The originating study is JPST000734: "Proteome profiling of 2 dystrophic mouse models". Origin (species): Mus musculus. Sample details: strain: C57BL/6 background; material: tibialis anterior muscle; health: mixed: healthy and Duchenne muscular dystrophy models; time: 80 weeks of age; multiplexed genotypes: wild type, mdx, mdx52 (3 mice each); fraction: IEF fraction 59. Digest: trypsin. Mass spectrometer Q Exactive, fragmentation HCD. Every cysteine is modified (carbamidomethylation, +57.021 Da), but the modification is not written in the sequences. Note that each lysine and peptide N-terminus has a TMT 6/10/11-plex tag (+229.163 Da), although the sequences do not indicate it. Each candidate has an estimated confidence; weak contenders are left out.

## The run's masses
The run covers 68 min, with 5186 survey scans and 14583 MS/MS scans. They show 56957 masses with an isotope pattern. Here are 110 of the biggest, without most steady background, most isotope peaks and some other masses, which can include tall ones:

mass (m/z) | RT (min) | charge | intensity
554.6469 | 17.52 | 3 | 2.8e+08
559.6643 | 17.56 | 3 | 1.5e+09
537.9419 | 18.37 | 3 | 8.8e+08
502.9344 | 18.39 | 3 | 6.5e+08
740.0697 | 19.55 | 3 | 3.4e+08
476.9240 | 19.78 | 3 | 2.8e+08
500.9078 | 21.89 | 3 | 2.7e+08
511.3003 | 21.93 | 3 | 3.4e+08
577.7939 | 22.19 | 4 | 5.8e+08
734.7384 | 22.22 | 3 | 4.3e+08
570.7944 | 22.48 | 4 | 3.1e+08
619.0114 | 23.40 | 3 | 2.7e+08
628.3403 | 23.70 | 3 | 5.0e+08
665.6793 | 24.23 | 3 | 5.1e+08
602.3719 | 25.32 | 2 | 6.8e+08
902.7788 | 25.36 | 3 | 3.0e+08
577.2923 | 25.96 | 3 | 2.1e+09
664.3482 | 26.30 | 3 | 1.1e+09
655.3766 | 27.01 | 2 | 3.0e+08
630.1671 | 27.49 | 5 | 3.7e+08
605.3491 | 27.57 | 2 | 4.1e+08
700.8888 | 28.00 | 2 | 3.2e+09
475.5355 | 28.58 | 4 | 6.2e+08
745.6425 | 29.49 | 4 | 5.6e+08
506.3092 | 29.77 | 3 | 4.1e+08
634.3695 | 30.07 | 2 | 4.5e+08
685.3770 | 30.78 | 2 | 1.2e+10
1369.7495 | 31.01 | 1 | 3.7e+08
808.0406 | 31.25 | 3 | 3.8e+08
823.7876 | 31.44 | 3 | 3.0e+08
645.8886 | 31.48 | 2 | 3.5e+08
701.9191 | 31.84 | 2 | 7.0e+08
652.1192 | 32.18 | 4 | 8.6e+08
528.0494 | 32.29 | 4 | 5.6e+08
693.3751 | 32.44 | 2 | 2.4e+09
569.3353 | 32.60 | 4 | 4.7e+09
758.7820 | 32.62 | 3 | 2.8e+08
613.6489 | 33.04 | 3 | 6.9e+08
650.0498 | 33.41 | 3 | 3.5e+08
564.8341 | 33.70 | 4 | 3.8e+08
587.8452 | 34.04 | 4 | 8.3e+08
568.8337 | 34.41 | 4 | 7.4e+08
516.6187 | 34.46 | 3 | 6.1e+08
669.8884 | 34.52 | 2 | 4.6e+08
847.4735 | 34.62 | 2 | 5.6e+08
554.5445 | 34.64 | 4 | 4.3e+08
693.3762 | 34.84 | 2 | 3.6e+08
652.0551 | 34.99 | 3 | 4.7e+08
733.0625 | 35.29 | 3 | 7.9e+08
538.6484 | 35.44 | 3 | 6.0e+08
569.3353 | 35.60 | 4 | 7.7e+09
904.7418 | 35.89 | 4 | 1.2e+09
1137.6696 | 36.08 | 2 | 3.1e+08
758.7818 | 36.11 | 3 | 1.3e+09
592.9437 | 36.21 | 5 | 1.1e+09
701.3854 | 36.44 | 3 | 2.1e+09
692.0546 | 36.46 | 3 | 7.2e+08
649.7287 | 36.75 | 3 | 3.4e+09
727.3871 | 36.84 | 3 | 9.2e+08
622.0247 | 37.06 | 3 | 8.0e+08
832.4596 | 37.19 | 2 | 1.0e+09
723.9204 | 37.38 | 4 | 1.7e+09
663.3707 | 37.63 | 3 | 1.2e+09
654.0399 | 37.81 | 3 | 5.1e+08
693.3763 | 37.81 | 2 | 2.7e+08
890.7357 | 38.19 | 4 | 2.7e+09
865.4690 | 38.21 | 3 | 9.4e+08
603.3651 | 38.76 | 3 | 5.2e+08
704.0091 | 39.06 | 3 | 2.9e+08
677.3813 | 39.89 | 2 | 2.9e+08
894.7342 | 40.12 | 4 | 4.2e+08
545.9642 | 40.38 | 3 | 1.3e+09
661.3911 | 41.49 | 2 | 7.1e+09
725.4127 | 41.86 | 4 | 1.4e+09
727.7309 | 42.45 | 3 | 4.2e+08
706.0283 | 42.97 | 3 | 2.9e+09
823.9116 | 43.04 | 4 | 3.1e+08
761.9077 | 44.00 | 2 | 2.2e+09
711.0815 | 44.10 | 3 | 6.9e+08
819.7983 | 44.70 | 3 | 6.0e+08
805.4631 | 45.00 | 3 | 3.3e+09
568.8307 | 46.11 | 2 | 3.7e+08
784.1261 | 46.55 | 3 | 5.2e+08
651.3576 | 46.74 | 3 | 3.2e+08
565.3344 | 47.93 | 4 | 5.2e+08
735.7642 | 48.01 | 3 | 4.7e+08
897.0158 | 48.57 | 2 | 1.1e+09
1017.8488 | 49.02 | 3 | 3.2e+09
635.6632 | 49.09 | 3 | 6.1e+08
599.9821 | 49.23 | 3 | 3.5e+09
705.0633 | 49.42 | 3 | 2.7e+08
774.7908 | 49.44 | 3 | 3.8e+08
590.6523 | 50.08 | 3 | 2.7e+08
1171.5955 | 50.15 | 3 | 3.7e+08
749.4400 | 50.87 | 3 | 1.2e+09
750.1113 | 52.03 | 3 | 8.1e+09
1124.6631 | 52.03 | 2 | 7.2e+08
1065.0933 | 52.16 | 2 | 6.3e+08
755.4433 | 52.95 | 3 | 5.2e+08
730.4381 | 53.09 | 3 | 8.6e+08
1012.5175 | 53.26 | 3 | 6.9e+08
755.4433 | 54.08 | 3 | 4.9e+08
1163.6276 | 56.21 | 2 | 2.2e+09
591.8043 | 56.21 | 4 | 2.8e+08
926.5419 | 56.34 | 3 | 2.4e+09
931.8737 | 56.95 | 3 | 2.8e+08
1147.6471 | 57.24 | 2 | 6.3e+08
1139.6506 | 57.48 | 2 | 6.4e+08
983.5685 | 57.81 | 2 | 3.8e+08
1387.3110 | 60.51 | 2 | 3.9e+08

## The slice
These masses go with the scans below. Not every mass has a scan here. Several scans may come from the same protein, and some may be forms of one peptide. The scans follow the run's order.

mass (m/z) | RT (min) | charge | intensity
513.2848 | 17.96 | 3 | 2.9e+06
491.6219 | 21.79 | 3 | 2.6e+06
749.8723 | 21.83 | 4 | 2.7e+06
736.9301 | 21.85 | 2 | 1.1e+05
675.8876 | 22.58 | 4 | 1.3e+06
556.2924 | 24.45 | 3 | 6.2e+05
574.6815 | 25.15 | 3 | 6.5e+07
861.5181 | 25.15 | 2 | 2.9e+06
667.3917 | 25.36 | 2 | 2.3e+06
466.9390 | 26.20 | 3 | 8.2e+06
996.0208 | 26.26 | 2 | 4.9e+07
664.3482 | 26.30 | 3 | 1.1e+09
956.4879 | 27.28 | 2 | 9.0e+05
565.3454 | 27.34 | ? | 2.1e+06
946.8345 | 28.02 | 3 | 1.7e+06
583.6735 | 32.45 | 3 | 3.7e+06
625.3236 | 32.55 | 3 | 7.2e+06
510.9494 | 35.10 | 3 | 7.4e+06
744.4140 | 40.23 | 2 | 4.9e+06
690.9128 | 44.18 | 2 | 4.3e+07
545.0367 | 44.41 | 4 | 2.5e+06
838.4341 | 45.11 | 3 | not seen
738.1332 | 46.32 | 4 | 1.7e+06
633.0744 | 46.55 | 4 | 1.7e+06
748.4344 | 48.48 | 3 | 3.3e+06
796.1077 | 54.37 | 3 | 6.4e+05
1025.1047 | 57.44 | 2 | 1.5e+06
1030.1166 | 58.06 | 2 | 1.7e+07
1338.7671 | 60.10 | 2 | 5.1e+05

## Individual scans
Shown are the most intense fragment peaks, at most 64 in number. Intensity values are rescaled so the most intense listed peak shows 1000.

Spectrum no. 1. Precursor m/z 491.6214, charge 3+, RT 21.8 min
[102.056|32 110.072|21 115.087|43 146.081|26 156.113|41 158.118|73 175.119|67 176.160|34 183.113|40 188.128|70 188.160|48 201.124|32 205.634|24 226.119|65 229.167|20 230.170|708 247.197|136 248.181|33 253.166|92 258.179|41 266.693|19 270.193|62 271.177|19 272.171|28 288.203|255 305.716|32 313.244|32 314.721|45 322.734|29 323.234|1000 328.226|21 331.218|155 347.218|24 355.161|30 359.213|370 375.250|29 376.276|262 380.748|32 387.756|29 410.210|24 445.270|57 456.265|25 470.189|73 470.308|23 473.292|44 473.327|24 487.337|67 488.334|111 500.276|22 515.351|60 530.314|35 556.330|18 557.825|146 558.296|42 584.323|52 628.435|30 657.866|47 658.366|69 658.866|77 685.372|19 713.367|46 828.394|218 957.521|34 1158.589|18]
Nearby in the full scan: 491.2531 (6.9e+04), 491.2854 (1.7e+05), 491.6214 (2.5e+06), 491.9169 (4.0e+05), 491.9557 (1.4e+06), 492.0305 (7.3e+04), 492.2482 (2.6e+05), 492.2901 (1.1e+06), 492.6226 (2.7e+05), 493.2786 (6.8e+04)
Peptide candidates:
1. EPQEDLRK (prob. 99%)
Source protein: Immunoglobulin-like and fibronectin type III domain-containing protein 1 (Igfn1, Q3KNY0)
Peak identities: {"y3++": 323.234, "whole tag": 230.170, "b1": 359.213, "y1": 376.276, "b5": 828.394, "a1": 331.218, "y7++": 557.825, "internal-PQED": 470.189, "internal-PQ": 226.119, "internal-LR": 270.193, "y2-NH3": 515.351, "y5++": 445.270, "b3": 584.323, "b4": 713.367, "y3-NH3++": 314.721, "y2-NH3++": 258.179, "y4++": 380.748, "immonium E": 102.056, "y3-NH3": 628.435, "internal-PQE": 355.161, "b2": 456.265, "y2++": 266.693, "a4": 685.372, "a3": 556.330}

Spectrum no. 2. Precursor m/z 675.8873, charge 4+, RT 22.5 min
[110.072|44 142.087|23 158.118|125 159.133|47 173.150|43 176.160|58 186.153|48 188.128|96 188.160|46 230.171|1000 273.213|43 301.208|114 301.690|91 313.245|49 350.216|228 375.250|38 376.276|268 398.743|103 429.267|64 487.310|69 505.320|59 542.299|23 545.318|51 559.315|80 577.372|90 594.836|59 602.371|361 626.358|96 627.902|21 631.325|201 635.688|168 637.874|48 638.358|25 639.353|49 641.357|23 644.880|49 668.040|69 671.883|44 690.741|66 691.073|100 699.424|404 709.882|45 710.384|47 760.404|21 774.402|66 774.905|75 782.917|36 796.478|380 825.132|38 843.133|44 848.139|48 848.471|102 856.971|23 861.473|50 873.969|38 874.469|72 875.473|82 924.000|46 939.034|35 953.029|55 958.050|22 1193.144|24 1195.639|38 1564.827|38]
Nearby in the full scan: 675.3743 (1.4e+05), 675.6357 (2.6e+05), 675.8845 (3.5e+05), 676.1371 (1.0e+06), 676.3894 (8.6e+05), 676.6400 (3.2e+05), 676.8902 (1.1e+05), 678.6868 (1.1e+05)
Peptide candidates:
1. AQSDKEATEEKPPPEK (prob. 99%)
Source protein: Testis-expressed protein 2 (Tex2, Q6ZPJ0)
Peak identities: {"whole tag": 230.171, "y4": 699.424, "y5": 796.478, "y3": 602.371, "y1": 376.276, "y4++": 350.216, "b4": 631.325, "b11+++": 635.688, "b1": 301.208, "y5++": 398.743, "y11-NH3++": 848.471, "y12+++ 13C": 691.073, "y3++": 301.690, "y6++": 577.372, "b6++": 559.315, "b10++ 13C": 774.905, "y2-H2O": 487.310, "b12+++": 668.040, "b10++": 774.402, "y12+++": 690.741, "b2": 429.267, "b7++": 594.836, "y2": 505.320, "b11++": 953.029, "b9++ 13C": 710.384, "b9++": 709.882, "a1": 273.213, "y11++": 856.971}

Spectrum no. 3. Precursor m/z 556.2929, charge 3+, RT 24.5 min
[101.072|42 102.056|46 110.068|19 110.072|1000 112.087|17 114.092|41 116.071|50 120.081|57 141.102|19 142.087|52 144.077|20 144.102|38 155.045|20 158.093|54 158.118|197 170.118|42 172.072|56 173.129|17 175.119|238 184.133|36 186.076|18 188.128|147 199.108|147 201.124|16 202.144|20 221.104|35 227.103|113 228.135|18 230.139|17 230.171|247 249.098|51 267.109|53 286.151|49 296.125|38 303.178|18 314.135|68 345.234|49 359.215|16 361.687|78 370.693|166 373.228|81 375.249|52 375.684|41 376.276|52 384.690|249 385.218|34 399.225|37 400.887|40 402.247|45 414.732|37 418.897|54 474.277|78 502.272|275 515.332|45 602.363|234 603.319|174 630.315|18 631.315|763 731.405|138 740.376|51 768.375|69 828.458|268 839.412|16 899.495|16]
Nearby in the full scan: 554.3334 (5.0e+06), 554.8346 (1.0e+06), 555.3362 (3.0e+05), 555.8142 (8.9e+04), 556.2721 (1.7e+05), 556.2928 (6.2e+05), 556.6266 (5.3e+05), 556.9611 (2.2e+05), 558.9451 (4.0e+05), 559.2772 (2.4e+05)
Peptide candidates:
1. E(me)EEHAPESIVQR (prob. 65%)
2. EE(me)EHAPESIVQR (prob. 25%)
Source protein: Cardiomyopathy-associated protein 5 (Cmya5, E9QLJ0)
Peak identities for the first candidate: {"immonium H": 110.072, "b3": 631.315, "b2": 502.272, "y7": 828.458, "b4++": 384.690, "whole tag": 230.171, "y1": 175.119, "y5": 602.363, "a3": 603.319, "internal-PE-CO": 199.108, "y6": 731.405, "internal-PE": 227.103, "b1": 373.228, "a2": 474.277, "b4": 768.375, "internal-PES": 314.135, "y1-NH3": 158.093, "internal-EH": 267.109, "internal-EH-H2O": 249.098, "a4": 740.376, "y2-NH3": 286.151, "a1": 345.234, "immonium E": 102.056, "y3": 402.247, "y4": 515.332, "immonium Q": 101.072, "b4-H2O++": 375.684, "internal-PES-H2O": 296.125, "y7++": 414.732, "y3-NH3": 385.218, "y2": 303.178, "internal-VQ": 228.135, "immonium R-NH3": 112.087, "internal-SI-CO": 173.129, "internal-SI": 201.124, "b5": 839.412, "y8": 899.495}

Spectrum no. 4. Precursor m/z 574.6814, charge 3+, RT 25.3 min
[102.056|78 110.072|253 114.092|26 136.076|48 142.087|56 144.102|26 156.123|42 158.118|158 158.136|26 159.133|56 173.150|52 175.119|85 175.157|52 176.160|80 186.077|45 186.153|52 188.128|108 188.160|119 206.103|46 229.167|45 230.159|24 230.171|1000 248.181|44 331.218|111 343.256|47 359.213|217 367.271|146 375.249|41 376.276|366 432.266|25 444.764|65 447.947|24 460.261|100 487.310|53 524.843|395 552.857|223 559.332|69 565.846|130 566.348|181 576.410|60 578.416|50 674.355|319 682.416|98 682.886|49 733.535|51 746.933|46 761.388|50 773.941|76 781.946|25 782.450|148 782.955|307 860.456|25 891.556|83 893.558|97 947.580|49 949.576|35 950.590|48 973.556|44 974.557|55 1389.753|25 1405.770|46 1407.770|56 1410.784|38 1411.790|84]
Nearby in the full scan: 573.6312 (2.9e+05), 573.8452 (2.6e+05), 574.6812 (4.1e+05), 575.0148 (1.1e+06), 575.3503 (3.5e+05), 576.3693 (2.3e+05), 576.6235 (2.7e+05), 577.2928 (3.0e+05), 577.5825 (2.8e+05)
Peptide candidates:
1. ETVDSVEKK (prob. 99%)
Source protein: Laminin subunit beta-1 (Lamb1, P02469)
Peak identities: {"whole tag": 230.171, "y5++": 524.843, "y1": 376.276, "b4": 674.355, "b1": 359.213, "y2++": 367.271, "a1": 331.218, "b2": 460.261, "y8++": 682.416, "immonium E": 102.056, "b3": 559.332, "y2": 733.535, "b5": 761.388, "b6": 860.456, "a2": 432.266}

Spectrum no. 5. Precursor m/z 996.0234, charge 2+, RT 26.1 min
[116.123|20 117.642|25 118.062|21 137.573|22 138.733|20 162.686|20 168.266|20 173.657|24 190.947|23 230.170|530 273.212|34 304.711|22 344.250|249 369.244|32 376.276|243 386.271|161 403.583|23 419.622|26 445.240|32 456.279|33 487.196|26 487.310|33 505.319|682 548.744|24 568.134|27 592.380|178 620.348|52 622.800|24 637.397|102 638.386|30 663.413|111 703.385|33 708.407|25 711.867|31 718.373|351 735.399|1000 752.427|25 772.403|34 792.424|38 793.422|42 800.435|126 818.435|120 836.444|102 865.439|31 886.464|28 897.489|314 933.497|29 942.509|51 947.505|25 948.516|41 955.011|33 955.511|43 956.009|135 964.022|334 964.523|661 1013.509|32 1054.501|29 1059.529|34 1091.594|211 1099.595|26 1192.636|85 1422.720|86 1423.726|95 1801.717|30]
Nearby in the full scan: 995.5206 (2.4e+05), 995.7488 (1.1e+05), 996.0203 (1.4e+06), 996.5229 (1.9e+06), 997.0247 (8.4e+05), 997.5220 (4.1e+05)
Peptide candidates:
1. RSFDTPPPPM(ox)DEK (prob. 99%)
Source protein: Phosphoglycerate mutase 2 (Pgam2, O70250)
Peak identities: {"b4": 735.399, "y2": 505.319, "precursor-CH4SO++ 13C": 964.523, "whole tag": 230.170, "b4-NH3": 718.373, "precursor-CH4SO++": 964.022, "y6-CH4SO": 897.489, "y1": 376.276, "y8-CH4SO": 1091.594, "a3": 592.380, "b1": 386.271, "y5-CH4SO": 800.435, "b5-H2O": 818.435, "b5": 836.444, "b11-CH4SO 13C": 1423.726, "b11-CH4SO": 1422.720, "y9-CH4SO": 1192.636, "y3": 620.348, "y4-CH4SO": 703.385, "b2-NH3": 456.279, "y2-H2O": 487.310, "b6": 933.497}

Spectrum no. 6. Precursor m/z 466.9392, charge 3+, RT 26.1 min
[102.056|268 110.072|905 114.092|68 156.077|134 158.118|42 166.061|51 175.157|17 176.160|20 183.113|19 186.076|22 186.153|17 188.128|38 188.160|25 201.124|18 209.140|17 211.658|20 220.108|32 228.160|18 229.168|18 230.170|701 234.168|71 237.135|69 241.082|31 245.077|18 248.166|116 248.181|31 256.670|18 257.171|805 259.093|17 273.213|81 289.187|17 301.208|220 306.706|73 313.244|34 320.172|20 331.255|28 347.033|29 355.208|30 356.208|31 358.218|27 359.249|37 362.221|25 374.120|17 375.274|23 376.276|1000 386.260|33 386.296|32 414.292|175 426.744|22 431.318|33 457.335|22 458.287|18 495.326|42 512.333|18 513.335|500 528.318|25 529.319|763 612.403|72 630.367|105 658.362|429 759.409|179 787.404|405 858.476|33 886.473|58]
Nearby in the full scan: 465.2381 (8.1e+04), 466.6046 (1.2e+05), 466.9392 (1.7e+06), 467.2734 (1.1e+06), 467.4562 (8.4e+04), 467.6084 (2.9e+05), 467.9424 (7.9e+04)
Peptide candidates:
1. ALDEEVHK (prob. 99%)
Source protein: Glutamine--fructose-6-phosphate aminotransferase [isomerizing] 1 (Gfpt1, P47856)
Peak identities: {"y1": 376.276, "immonium H": 110.072, "y2++": 257.171, "b3": 529.319, "whole tag": 230.170, "y2": 513.335, "b4": 658.362, "b5": 787.404, "immonium E": 102.056, "b1": 301.208, "a5": 759.409, "b2": 414.292, "a4": 630.367, "a1": 273.213, "y3++": 306.706, "y3": 612.403, "internal-VH": 237.135, "b6": 886.473, "y2-H2O": 495.326, "y1-NH3": 359.249, "a6": 858.476, "a2": 386.296, "internal-EE-H2O": 241.082, "y4-H2O++": 362.221, "y5-H2O++": 426.744, "internal-DE": 245.077, "internal-EE": 259.093, "internal-DEE": 374.120, "internal-VH-CO": 209.140}

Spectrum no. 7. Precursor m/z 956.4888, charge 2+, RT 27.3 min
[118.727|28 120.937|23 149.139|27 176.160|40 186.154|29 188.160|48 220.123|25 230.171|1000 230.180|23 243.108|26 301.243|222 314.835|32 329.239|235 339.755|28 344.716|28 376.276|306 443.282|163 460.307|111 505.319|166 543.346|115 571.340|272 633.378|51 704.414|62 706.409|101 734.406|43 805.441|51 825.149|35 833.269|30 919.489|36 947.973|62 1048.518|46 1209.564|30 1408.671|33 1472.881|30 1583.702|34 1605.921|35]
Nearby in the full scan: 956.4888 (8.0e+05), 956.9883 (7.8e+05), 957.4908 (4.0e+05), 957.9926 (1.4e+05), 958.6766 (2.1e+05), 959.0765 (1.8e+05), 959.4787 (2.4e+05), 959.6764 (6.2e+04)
Peptide candidates:
1. VNQYANECAQEK (prob. 99%)
Source protein: Spectrin alpha chain, erythrocytic 1 (Spta1, P08032)
Peak identities: {"whole tag": 230.171, "y1": 376.276, "b3": 571.340, "b1": 329.239, "a1": 301.243, "y2": 505.319, "b2": 443.282, "a3": 543.346, "a4": 706.409, "y4": 704.414, "precursor-NH3++": 947.973, "b5": 805.441, "y3": 633.378, "b7": 1048.518, "b4": 734.406, "b6": 919.489, "internal-NQ": 243.108}

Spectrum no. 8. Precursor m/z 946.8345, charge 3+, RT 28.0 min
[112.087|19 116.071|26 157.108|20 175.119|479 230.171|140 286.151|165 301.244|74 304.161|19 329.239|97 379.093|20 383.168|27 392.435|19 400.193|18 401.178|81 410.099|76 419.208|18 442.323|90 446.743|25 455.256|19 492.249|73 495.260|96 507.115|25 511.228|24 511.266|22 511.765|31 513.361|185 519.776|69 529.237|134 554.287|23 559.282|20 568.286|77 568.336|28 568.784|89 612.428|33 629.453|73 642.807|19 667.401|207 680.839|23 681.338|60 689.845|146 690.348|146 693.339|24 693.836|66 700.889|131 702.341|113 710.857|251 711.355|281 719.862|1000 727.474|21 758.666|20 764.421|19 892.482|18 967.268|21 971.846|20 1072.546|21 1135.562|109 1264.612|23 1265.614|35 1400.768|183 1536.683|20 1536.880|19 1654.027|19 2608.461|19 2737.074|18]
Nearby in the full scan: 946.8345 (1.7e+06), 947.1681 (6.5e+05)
Peptide candidates: none found

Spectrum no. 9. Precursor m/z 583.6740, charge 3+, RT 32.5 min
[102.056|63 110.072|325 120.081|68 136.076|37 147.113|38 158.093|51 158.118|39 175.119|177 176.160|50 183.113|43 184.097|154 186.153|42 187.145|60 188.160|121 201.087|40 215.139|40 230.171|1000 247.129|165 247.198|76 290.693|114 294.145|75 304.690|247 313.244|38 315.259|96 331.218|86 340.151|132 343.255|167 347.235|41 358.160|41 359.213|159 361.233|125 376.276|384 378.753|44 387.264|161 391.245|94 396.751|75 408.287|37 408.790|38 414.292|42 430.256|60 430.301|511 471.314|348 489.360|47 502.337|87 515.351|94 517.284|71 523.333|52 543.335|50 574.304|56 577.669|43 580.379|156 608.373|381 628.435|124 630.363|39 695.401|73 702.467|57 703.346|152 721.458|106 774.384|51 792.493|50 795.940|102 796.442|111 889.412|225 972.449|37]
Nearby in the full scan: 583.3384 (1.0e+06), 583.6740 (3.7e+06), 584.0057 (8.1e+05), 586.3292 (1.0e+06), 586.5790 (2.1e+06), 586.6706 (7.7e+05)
Peptide candidates:
1. EASGEADTLLRK via the M+1 peak (prob. 99%)
Source protein: Alpha-protein kinase 3 (Alpk3, Q924C5)
Peak identities: {"whole tag": 230.171, "y5++": 430.301, "y1": 376.276, "b7": 889.412, "b1": 359.213, "b5": 703.346, "y3-NH3": 628.435, "y2-NH3": 515.351, "a1": 331.218, "y11++": 695.401, "b3": 517.284, "immonium E": 102.056, "b4": 574.304, "y7++": 523.333, "b6": 774.384, "b8-H2O": 972.449}

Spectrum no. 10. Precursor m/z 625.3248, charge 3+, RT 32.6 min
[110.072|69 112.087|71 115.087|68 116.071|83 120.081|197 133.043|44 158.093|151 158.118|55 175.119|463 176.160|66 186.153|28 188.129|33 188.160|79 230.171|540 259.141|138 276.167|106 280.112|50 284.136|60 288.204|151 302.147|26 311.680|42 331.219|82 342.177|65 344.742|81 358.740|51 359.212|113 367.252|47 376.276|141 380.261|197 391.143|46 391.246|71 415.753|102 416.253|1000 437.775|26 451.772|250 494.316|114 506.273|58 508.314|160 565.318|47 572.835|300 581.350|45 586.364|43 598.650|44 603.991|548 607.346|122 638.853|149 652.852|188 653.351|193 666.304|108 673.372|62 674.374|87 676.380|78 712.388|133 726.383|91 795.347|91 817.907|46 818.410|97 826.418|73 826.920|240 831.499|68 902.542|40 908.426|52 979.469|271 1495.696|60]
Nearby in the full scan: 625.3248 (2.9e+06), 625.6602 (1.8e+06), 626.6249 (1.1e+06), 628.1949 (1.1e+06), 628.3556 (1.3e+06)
Peptide candidates:
1. EKDAIECFM(ox)TR (prob. 99%)
Source protein: Alpha/beta hydrolase domain-containing protein 17B (Abhd17b, Q7M759)
Peak identities: {"b3++": 416.253, "precursor-CH4SO+++": 603.991, "whole tag": 230.171, "y1": 175.119, "b6++": 572.835, "y8-CH4SO": 979.469, "b4++": 451.772, "immonium F": 120.081, "b7++ 13C": 653.351, "b7++": 652.852, "b5++": 508.314, "y1-NH3": 158.093, "y2-NH3": 259.141, "b1": 359.212, "y5-CH4SO": 666.304, "y2": 276.167, "y6-CH4SO": 795.347, "b8++": 726.383, "a1": 331.219, "immonium R-NH3": 112.087, "b3": 831.499, "y4-CH4SO": 506.273, "y7-CH4SO": 908.426, "b2++": 358.740, "immonium C(cam)": 133.043, "b4": 902.542}

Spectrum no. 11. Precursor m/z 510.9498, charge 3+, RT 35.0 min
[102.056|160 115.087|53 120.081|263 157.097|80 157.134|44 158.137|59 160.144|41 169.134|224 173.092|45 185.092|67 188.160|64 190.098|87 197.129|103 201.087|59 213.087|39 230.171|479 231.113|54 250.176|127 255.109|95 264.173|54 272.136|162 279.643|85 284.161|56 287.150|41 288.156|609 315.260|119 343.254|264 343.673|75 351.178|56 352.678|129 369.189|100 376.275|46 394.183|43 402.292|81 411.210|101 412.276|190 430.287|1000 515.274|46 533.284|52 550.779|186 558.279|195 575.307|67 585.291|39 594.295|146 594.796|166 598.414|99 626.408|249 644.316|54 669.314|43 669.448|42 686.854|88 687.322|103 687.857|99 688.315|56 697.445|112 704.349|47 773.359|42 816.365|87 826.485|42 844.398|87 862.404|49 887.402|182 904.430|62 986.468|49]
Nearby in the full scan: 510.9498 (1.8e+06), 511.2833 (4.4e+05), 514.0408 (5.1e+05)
Peptide candidates: no reliable match

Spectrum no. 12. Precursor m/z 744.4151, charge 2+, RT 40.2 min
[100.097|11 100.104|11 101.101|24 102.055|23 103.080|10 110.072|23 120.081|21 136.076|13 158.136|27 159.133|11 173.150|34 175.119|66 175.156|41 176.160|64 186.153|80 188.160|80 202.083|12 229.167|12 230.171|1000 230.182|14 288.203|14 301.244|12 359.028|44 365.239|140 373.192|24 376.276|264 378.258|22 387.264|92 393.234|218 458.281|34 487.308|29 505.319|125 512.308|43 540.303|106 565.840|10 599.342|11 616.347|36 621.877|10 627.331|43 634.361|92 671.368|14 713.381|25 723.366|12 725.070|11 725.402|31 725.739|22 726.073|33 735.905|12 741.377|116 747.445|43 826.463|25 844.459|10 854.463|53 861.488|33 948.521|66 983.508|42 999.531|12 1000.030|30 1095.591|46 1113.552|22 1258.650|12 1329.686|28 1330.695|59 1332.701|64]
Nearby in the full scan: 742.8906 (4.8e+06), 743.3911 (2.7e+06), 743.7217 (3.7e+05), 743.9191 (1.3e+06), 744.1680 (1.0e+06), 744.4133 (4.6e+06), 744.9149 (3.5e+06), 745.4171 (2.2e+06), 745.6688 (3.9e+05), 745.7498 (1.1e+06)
Peptide candidates:
1. YFSNIEEK (prob. 99%)
Source protein: Iron-sulfur cluster co-chaperone protein HscB (Hscb, Q8K3A0)
Peak identities: {"whole tag": 230.171, "y1": 376.276, "b1": 393.234, "a1": 365.239, "y2": 505.319, "b4": 741.377, "b2": 540.303, "y3": 634.361, "y6": 948.521, "b5": 854.463, "y7": 1095.591, "y4": 747.445, "b3": 627.331, "a2": 512.308, "b6": 983.508, "y3-H2O": 616.347, "y5": 861.488, "y2-H2O": 487.308, "a5": 826.463, "a4": 713.381, "immonium E": 102.055, "immonium F": 120.081, "immonium Y": 136.076, "precursor-NH3++": 735.905, "b4-H2O": 723.366, "internal-SN": 202.083, "a3": 599.342, "y5-NH3": 844.459}

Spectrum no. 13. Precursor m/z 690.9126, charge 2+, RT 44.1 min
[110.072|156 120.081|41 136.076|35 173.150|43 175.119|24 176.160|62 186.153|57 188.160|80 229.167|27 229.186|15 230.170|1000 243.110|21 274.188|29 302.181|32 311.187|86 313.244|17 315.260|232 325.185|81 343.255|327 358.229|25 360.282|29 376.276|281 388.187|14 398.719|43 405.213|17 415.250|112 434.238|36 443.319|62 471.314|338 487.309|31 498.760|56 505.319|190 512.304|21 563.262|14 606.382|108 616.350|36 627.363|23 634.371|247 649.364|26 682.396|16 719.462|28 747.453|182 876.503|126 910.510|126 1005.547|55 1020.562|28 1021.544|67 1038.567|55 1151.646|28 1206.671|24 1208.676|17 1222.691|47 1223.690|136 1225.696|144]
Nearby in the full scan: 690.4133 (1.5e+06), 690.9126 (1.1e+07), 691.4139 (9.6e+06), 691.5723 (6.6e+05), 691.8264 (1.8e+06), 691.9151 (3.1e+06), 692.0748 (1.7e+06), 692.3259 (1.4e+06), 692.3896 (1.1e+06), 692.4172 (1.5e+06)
Peptide candidates:
1. LQYLEEK (prob. 99%)
Source protein: Cardiomyopathy-associated protein 5 (Cmya5, E9QLJ0)
Peak identities: {"whole tag": 230.170, "b2": 471.314, "b1": 343.255, "y1": 376.276, "b3": 634.371, "a1": 315.260, "y2": 505.319, "b5": 876.503, "y5": 910.510, "a3": 606.382, "y6-NH3": 1021.544, "a2": 443.319, "y6": 1038.567, "b6": 1005.547, "y3-H2O": 616.350, "immonium Y": 136.076, "y2-H2O": 487.309, "y6-H2O": 1020.562, "internal-QYL": 405.213, "precursor-NH3++": 682.396}

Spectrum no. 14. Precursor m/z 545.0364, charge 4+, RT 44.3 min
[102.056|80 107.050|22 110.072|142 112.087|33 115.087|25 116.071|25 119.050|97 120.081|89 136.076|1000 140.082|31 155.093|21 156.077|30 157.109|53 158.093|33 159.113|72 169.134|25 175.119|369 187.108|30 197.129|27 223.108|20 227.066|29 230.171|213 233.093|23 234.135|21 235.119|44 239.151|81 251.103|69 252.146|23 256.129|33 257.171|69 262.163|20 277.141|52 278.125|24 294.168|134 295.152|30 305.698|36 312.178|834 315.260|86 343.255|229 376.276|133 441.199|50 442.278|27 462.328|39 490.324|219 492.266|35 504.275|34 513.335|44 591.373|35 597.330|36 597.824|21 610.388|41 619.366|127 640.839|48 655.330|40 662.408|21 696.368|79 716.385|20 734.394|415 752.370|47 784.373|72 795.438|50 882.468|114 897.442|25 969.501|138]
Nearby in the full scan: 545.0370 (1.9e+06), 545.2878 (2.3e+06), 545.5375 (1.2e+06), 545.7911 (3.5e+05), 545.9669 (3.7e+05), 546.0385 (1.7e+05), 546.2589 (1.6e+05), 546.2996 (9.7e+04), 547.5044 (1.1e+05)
Peptide candidates:
1. LFEDYSSVVRPVEDHR (prob. 99%)
Source protein: Acetylcholine receptor subunit alpha (Chrna1, P04756)
Peak identities: {"immonium Y": 136.076, "y2": 312.178, "b4": 734.394, "y1": 175.119, "b1": 343.255, "b2": 490.324, "whole tag": 230.171, "immonium H": 110.072, "y2-H2O": 294.168, "b3": 619.366, "immonium F": 120.081, "a1": 315.260, "immonium E": 102.056, "internal-SV-CO": 159.113, "internal-YS": 251.103, "y1-H2O": 157.109, "internal-PVED": 441.199, "y11++": 640.839, "y6": 752.370, "a2": 462.328, "y10++": 597.330, "a3": 591.373, "y8++": 504.275, "y1-NH3": 158.093, "immonium R-NH3": 112.087, "internal-SV": 187.108, "y2-NH3": 295.152, "internal-PV": 197.129, "internal-SVVR": 442.278, "internal-PV-CO": 169.134, "internal-YS-H2O": 233.093, "internal-YS-CO": 223.108, "b4-H2O": 716.385}

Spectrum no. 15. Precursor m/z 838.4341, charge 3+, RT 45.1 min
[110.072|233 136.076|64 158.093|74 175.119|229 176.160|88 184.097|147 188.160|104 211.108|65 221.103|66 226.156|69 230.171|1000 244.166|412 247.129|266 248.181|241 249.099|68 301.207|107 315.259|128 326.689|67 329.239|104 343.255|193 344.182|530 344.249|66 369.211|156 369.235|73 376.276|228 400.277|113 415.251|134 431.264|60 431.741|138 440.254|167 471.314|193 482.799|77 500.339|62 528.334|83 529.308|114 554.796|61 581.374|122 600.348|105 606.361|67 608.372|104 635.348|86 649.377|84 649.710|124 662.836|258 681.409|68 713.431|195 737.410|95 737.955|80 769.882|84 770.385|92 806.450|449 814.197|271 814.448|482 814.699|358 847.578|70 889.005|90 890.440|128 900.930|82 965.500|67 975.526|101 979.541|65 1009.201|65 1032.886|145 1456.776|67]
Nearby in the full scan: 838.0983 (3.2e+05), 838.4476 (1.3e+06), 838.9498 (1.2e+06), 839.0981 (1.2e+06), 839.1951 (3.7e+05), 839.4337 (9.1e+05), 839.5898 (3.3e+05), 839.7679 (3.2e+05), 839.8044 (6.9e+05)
Peptide candidates:
1. REHINLGCDVDFDIAGPSIR (prob. 90%)
Source protein: Non-selective voltage-gated ion channel VDAC1 (Vdac1, Q60932)
Peak identities: {"whole tag": 230.171, "b9++": 662.836, "immonium H": 110.072, "y1": 175.119, "y7": 713.431, "b5++": 440.254, "b5-NH3++": 431.741, "y5": 529.308, "y6": 600.348, "y9": 975.526, "b11++ 13C": 770.385, "b3-NH3": 635.348, "b11++": 769.882, "b13++": 900.930, "y1-NH3": 158.093, "b3++": 326.689}

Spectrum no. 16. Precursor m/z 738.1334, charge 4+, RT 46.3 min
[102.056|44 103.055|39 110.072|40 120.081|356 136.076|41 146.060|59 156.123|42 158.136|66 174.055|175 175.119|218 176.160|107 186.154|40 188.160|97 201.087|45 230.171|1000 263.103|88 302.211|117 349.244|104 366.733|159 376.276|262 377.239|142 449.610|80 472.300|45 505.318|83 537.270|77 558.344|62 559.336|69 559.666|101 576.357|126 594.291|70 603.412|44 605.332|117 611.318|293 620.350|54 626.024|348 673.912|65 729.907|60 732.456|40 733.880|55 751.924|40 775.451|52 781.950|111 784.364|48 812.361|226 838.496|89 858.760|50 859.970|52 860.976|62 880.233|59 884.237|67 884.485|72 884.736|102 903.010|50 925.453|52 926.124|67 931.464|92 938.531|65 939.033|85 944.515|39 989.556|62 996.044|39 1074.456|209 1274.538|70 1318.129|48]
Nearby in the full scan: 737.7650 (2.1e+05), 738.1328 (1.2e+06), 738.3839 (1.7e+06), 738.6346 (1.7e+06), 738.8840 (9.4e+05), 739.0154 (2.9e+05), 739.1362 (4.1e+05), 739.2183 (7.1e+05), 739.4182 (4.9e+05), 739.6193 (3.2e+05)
Peptide candidates:
1. FCGW(diox)FDAELSEKGAEEAKR (prob. 90%)
Source protein: Phosphoglycerate mutase 2 (Pgam2, O70250)
Peak identities: {"whole tag": 230.171, "immonium F": 120.081, "y13+++": 626.024, "b4": 812.361, "y1": 175.119, "b6": 1074.456, "y4++": 366.733, "b1": 377.239, "y3++": 302.211, "y10++": 781.950, "a1": 349.244, "y11+++ 13C": 559.666, "y11++": 838.496, "internal-FD": 263.103, "y13++ 13C": 939.033, "y8+++": 449.610, "b2": 537.270, "b8": 1274.538, "b3": 594.291, "y11+++": 559.336, "y8++": 673.912, "y13++": 938.531, "y7": 989.556, "internal-EAK": 558.344, "precursor-NH3++++": 733.880, "y12++": 903.010, "a4": 784.364, "internal-AE": 201.087, "immonium E": 102.056, "y3": 603.412, "y4": 732.456, "y14++": 996.044}

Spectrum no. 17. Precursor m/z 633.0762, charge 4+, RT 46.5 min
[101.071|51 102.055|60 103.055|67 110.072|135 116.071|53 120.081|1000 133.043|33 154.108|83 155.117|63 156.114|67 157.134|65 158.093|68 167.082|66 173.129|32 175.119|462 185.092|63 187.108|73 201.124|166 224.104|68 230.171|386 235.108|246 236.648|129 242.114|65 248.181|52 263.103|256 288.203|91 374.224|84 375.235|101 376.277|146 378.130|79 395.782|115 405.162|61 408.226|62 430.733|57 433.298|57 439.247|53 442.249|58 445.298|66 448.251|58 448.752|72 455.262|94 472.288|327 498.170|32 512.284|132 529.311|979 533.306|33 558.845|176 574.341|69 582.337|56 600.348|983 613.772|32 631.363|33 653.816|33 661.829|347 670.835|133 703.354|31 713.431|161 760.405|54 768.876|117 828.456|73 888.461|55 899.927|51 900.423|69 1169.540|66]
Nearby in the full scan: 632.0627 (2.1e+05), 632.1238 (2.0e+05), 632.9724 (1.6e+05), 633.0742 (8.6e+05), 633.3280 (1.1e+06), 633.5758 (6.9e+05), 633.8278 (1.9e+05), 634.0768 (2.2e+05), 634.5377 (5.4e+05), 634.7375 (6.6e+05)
Compared with scan 15, this peptide measures about 16.00 Da heavier. The peaks in common include scan 15's y1, y5, y6 and y7. Shifted by that mass, divided by the ion's charge: that scan's b5++ to 448.251, b9++ to 670.835.
Peptide candidates:
1. REH(ox)INLGCDVDFDIAGPSIR (prob. 70%)
Source protein: Non-selective voltage-gated ion channel VDAC1 (Vdac1, Q60932), if the peptide is right
Peak identities: {"immonium F": 120.081, "y6": 600.348, "y5": 529.311, "y1": 175.119, "whole tag": 230.171, "b9-H2O++": 661.829, "y4": 472.288, "internal-DF": 263.103, "internal-DF-CO": 235.108, "internal-SI": 201.124, "y7": 713.431, "immonium H": 110.072, "b9++": 670.835, "y5-NH3": 512.284, "y4++": 236.648, "b11-H2O++": 768.876, "y3": 375.235, "y4-NH3": 455.262, "y2": 288.203, "internal-DFD": 378.130, "y8": 828.456, "b13-NH3++": 900.423, "internal-GPS-H2O": 224.104, "y1-NH3": 158.093, "internal-PS-H2O": 167.082, "internal-GPS": 242.114, "internal-PS": 185.092, "immonium E": 102.055, "b5++": 448.251, "y6-H2O": 582.337, "b5-H2O++": 439.247, "b13-H2O++": 899.927, "immonium C(cam)": 133.043, "b7++": 533.306, "internal-SI-CO": 173.129}

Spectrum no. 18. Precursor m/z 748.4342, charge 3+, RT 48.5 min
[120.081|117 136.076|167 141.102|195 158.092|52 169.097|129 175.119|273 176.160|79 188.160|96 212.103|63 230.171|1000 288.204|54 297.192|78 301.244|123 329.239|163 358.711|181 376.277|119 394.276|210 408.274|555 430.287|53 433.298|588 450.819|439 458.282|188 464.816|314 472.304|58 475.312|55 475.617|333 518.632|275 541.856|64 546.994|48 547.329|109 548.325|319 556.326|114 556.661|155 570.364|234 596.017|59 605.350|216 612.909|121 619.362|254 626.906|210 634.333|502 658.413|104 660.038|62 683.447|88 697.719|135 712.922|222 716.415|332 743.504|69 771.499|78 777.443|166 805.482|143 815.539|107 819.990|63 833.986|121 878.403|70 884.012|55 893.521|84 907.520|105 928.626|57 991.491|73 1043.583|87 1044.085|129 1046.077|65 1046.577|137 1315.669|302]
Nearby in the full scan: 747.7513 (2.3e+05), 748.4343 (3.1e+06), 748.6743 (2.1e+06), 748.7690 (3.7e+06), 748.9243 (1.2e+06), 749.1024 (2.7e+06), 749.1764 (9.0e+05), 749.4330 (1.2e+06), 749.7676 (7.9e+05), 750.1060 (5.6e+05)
Peptide candidates:
1. VEKIPGGIIEDSCVLR (prob. 99%)
Source protein: T-complex protein 1 subunit gamma (Cct3, P80318)
Peak identities: {"whole tag": 230.171, "b3++": 408.274, "y5": 634.333, "b4++": 464.816, "y12": 1315.669, "y1": 175.119, "b7++": 570.364, "b8++": 626.906, "b2": 458.282, "b1": 329.239, "b11++": 805.482, "a1": 301.244, "b3": 815.539, "b9++": 683.447, "y8": 991.491, "y7": 878.403, "b6++": 541.856, "internal-PGG": 212.103, "b4": 928.626, "y2": 288.204, "a2": 430.287, "y1-NH3": 158.092}

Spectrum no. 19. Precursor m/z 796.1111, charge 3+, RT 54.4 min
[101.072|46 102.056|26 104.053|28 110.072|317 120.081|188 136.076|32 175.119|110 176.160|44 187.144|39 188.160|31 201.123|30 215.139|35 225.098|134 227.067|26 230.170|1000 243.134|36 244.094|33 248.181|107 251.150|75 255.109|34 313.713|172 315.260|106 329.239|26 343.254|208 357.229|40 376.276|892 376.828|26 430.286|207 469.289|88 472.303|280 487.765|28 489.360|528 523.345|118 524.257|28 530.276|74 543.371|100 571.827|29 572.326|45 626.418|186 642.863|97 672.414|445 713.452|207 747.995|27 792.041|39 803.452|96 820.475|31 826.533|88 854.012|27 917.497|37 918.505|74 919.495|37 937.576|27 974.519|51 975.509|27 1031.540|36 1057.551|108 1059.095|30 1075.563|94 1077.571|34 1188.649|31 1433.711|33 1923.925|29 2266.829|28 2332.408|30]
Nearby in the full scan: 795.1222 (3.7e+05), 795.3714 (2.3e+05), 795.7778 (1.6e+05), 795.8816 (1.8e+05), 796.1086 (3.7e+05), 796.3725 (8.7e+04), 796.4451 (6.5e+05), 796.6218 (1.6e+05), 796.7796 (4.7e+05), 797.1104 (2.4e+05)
Peptide candidates:
1. ISIEMNGTLEDQLSHLK (prob. 99%)
Source protein: Alpha-actinin-4 (Actn4, P57780)
Peak identities: {"whole tag": 230.170, "y1": 376.276, "y2": 489.360, "b4": 672.414, "immonium H": 110.072, "b1": 343.254, "y4": 713.452, "b2": 430.286, "y3": 626.418, "y3++": 313.713, "internal-SH": 225.098, "b8-H2O": 1057.551, "a1": 315.260, "b3": 543.371, "b5": 803.452, "b8": 1075.563, "y6-NH3++": 469.289, "y5": 826.533, "internal-HL": 251.150, "b7": 974.519, "immonium Q": 101.072, "y4++": 357.229, "internal-TL-CO": 187.144, "b6": 917.497, "internal-IE": 243.134, "internal-TL": 215.139, "internal-DQ": 244.094, "b9": 1188.649, "internal-SI": 201.123, "immonium M": 104.053, "y6-NH3": 937.576, "immonium E": 102.056}

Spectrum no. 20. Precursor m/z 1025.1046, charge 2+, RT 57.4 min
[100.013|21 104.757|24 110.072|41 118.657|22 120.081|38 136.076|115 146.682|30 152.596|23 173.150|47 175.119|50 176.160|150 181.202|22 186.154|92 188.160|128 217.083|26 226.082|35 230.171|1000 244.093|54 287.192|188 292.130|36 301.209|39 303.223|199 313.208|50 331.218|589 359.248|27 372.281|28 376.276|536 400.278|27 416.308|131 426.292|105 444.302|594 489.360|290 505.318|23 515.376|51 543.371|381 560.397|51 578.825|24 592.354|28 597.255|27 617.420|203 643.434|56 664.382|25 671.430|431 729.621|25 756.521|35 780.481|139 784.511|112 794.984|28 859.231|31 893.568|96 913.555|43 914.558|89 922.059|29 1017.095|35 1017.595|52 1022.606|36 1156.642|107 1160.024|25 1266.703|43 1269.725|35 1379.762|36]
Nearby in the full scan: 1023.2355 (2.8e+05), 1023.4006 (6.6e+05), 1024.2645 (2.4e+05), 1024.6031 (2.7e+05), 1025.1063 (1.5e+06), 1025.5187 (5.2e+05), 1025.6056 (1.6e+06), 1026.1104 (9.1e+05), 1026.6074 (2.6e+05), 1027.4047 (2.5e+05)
Peptide candidates:
1. TIVQLENEIYQIK (prob. 99%)
Source protein: Pre-mRNA-splicing factor SPF27 (Bcas2, Q9D287)
Peak identities: {"whole tag": 230.171, "b2": 444.302, "b1": 331.218, "y1": 376.276, "b4": 671.430, "b3": 543.371, "y2": 489.360, "y3": 617.420, "a1": 303.223, "y4": 780.481, "a2": 416.308, "immonium Y": 136.076, "b5": 784.511, "b8": 1156.642, "b2-H2O": 426.292, "y5": 893.568, "a4": 643.434, "internal-EN": 244.093, "a3": 515.376, "b6": 913.555, "internal-YQ": 292.130, "y6": 1022.606, "internal-EN-H2O": 226.082, "a5": 756.521, "b9": 1269.725, "y1-NH3": 359.248}

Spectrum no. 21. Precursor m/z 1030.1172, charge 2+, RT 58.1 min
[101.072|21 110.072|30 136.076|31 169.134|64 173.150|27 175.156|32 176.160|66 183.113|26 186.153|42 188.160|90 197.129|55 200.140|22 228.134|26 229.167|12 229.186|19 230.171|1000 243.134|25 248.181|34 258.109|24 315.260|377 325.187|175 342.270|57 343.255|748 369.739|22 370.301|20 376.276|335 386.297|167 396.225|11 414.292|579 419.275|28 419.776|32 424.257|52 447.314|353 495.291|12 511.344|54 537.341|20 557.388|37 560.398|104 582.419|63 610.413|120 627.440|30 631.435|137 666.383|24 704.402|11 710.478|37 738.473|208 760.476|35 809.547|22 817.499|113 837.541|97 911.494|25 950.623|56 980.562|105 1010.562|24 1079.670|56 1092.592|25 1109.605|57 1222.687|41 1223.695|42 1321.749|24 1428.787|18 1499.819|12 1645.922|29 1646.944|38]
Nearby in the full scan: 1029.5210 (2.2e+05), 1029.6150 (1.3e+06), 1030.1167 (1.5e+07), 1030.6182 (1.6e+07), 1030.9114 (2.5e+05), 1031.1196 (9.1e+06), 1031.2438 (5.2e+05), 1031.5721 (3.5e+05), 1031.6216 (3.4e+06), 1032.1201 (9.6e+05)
Peptide candidates:
1. LAPVQVLEYGEAIAK (prob. 99%)
Source protein: Sorbin and SH3 domain-containing protein 1 (Sorbs1, Q62417)
Peak identities: {"whole tag": 230.171, "b1": 343.255, "b2": 414.292, "a1": 315.260, "y2": 447.314, "y1": 376.276, "b5": 738.473, "internal-PVQ": 325.187, "a2": 386.297, "y4": 631.435, "b4": 610.413, "y6": 817.499, "y7": 980.562, "y3": 560.398, "b6": 837.541, "internal-PV-CO": 169.134, "a4": 582.419, "y8": 1109.605, "b8": 1079.670, "b7": 950.623, "internal-PV": 197.129, "b3": 511.344, "internal-PVQV": 424.257, "y9 13C": 1223.695, "y9": 1222.687, "a5": 710.478, "y5": 760.476, "immonium Y": 136.076, "internal-VQ": 228.134, "internal-LE": 243.134, "internal-GEA": 258.109, "y10": 1321.749, "internal-PVQVLE": 666.383, "internal-VQ-CO": 200.140, "a6": 809.547, "immonium Q": 101.072, "internal-PVQVL": 537.341, "b11": 1428.787, "b12": 1499.819, "internal-APVQ": 396.225}

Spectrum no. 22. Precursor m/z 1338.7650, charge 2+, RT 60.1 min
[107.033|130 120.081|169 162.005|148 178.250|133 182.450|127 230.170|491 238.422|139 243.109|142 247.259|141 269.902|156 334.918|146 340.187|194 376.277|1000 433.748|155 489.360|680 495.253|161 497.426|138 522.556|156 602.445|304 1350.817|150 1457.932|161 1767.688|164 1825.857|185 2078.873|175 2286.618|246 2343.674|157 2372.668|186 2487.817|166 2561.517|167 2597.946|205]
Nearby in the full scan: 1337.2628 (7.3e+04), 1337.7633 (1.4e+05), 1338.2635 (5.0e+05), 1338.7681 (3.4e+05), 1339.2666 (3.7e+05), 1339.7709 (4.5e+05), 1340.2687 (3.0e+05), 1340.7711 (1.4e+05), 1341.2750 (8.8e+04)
Peptide candidates: unidentified

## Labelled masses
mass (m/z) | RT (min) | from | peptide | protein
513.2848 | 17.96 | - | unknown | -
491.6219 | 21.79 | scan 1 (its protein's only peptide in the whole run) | EPQEDLRK | Igfn1 (rests on one peptide)
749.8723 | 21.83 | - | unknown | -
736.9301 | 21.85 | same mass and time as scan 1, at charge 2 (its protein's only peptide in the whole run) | EPQEDLRK | Igfn1 (rests on one peptide)
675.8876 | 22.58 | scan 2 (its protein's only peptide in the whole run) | AQSDKEATEEKPPPEK | Tex2 (rests on one peptide)
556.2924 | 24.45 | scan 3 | E(me)EEHAPESIVQR (site uncertain) | Cmya5
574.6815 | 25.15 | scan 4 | ETVDSVEKK | Lamb1
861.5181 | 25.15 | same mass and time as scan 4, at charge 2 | ETVDSVEKK | Lamb1
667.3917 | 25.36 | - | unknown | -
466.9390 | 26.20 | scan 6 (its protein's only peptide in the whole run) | ALDEEVHK | Gfpt1 (rests on one peptide)
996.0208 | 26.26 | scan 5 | RSFDTPPPPM(ox)DEK | Pgam2
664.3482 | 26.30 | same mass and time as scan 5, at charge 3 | RSFDTPPPPM(ox)DEK | Pgam2
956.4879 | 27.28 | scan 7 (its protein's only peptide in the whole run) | VNQYANECAQEK | Spta1 (rests on one peptide)
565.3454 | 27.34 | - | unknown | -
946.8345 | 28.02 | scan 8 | unknown | -
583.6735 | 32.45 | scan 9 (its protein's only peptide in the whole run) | EASGEADTLLRK via the M+1 peak | Alpk3 (rests on one peptide)
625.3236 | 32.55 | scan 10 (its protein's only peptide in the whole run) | EKDAIECFM(ox)TR | Abhd17b (rests on one peptide)
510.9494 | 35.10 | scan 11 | unknown | -
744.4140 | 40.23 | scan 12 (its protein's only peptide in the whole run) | YFSNIEEK | Hscb (rests on one peptide)
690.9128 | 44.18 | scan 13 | LQYLEEK | Cmya5
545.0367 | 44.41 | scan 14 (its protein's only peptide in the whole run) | LFEDYSSVVRPVEDHR | Chrna1 (rests on one peptide)
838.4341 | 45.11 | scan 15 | REHINLGCDVDFDIAGPSIR | Vdac1
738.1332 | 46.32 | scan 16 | FCGW(diox)FDAELSEKGAEEAKR | Pgam2
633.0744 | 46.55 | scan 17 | REH(ox)INLGCDVDFDIAGPSIR (uncertain) | Vdac1, if the peptide is right
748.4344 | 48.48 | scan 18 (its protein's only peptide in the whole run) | VEKIPGGIIEDSCVLR | Cct3 (rests on one peptide)
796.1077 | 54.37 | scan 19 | ISIEMNGTLEDQLSHLK | Actn4
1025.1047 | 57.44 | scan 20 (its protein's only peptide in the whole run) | TIVQLENEIYQIK | Bcas2 (rests on one peptide)
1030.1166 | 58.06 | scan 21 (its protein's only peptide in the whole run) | LAPVQVLEYGEAIAK | Sorbs1 (rests on one peptide)
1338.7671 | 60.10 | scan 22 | unknown | -

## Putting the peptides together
- Scans 3 and 13: 2 peptides of Cardiomyopathy-associated protein 5 (Cmya5, E9QLJ0). These scans cover residues 531-542 and 2590-2596 of its 3676 residues.
- Scans 5 and 16: 2 peptides of Phosphoglycerate mutase 2 (Pgam2, O70250). These scans cover residues 22-40 and 117-129 of its 253 residues.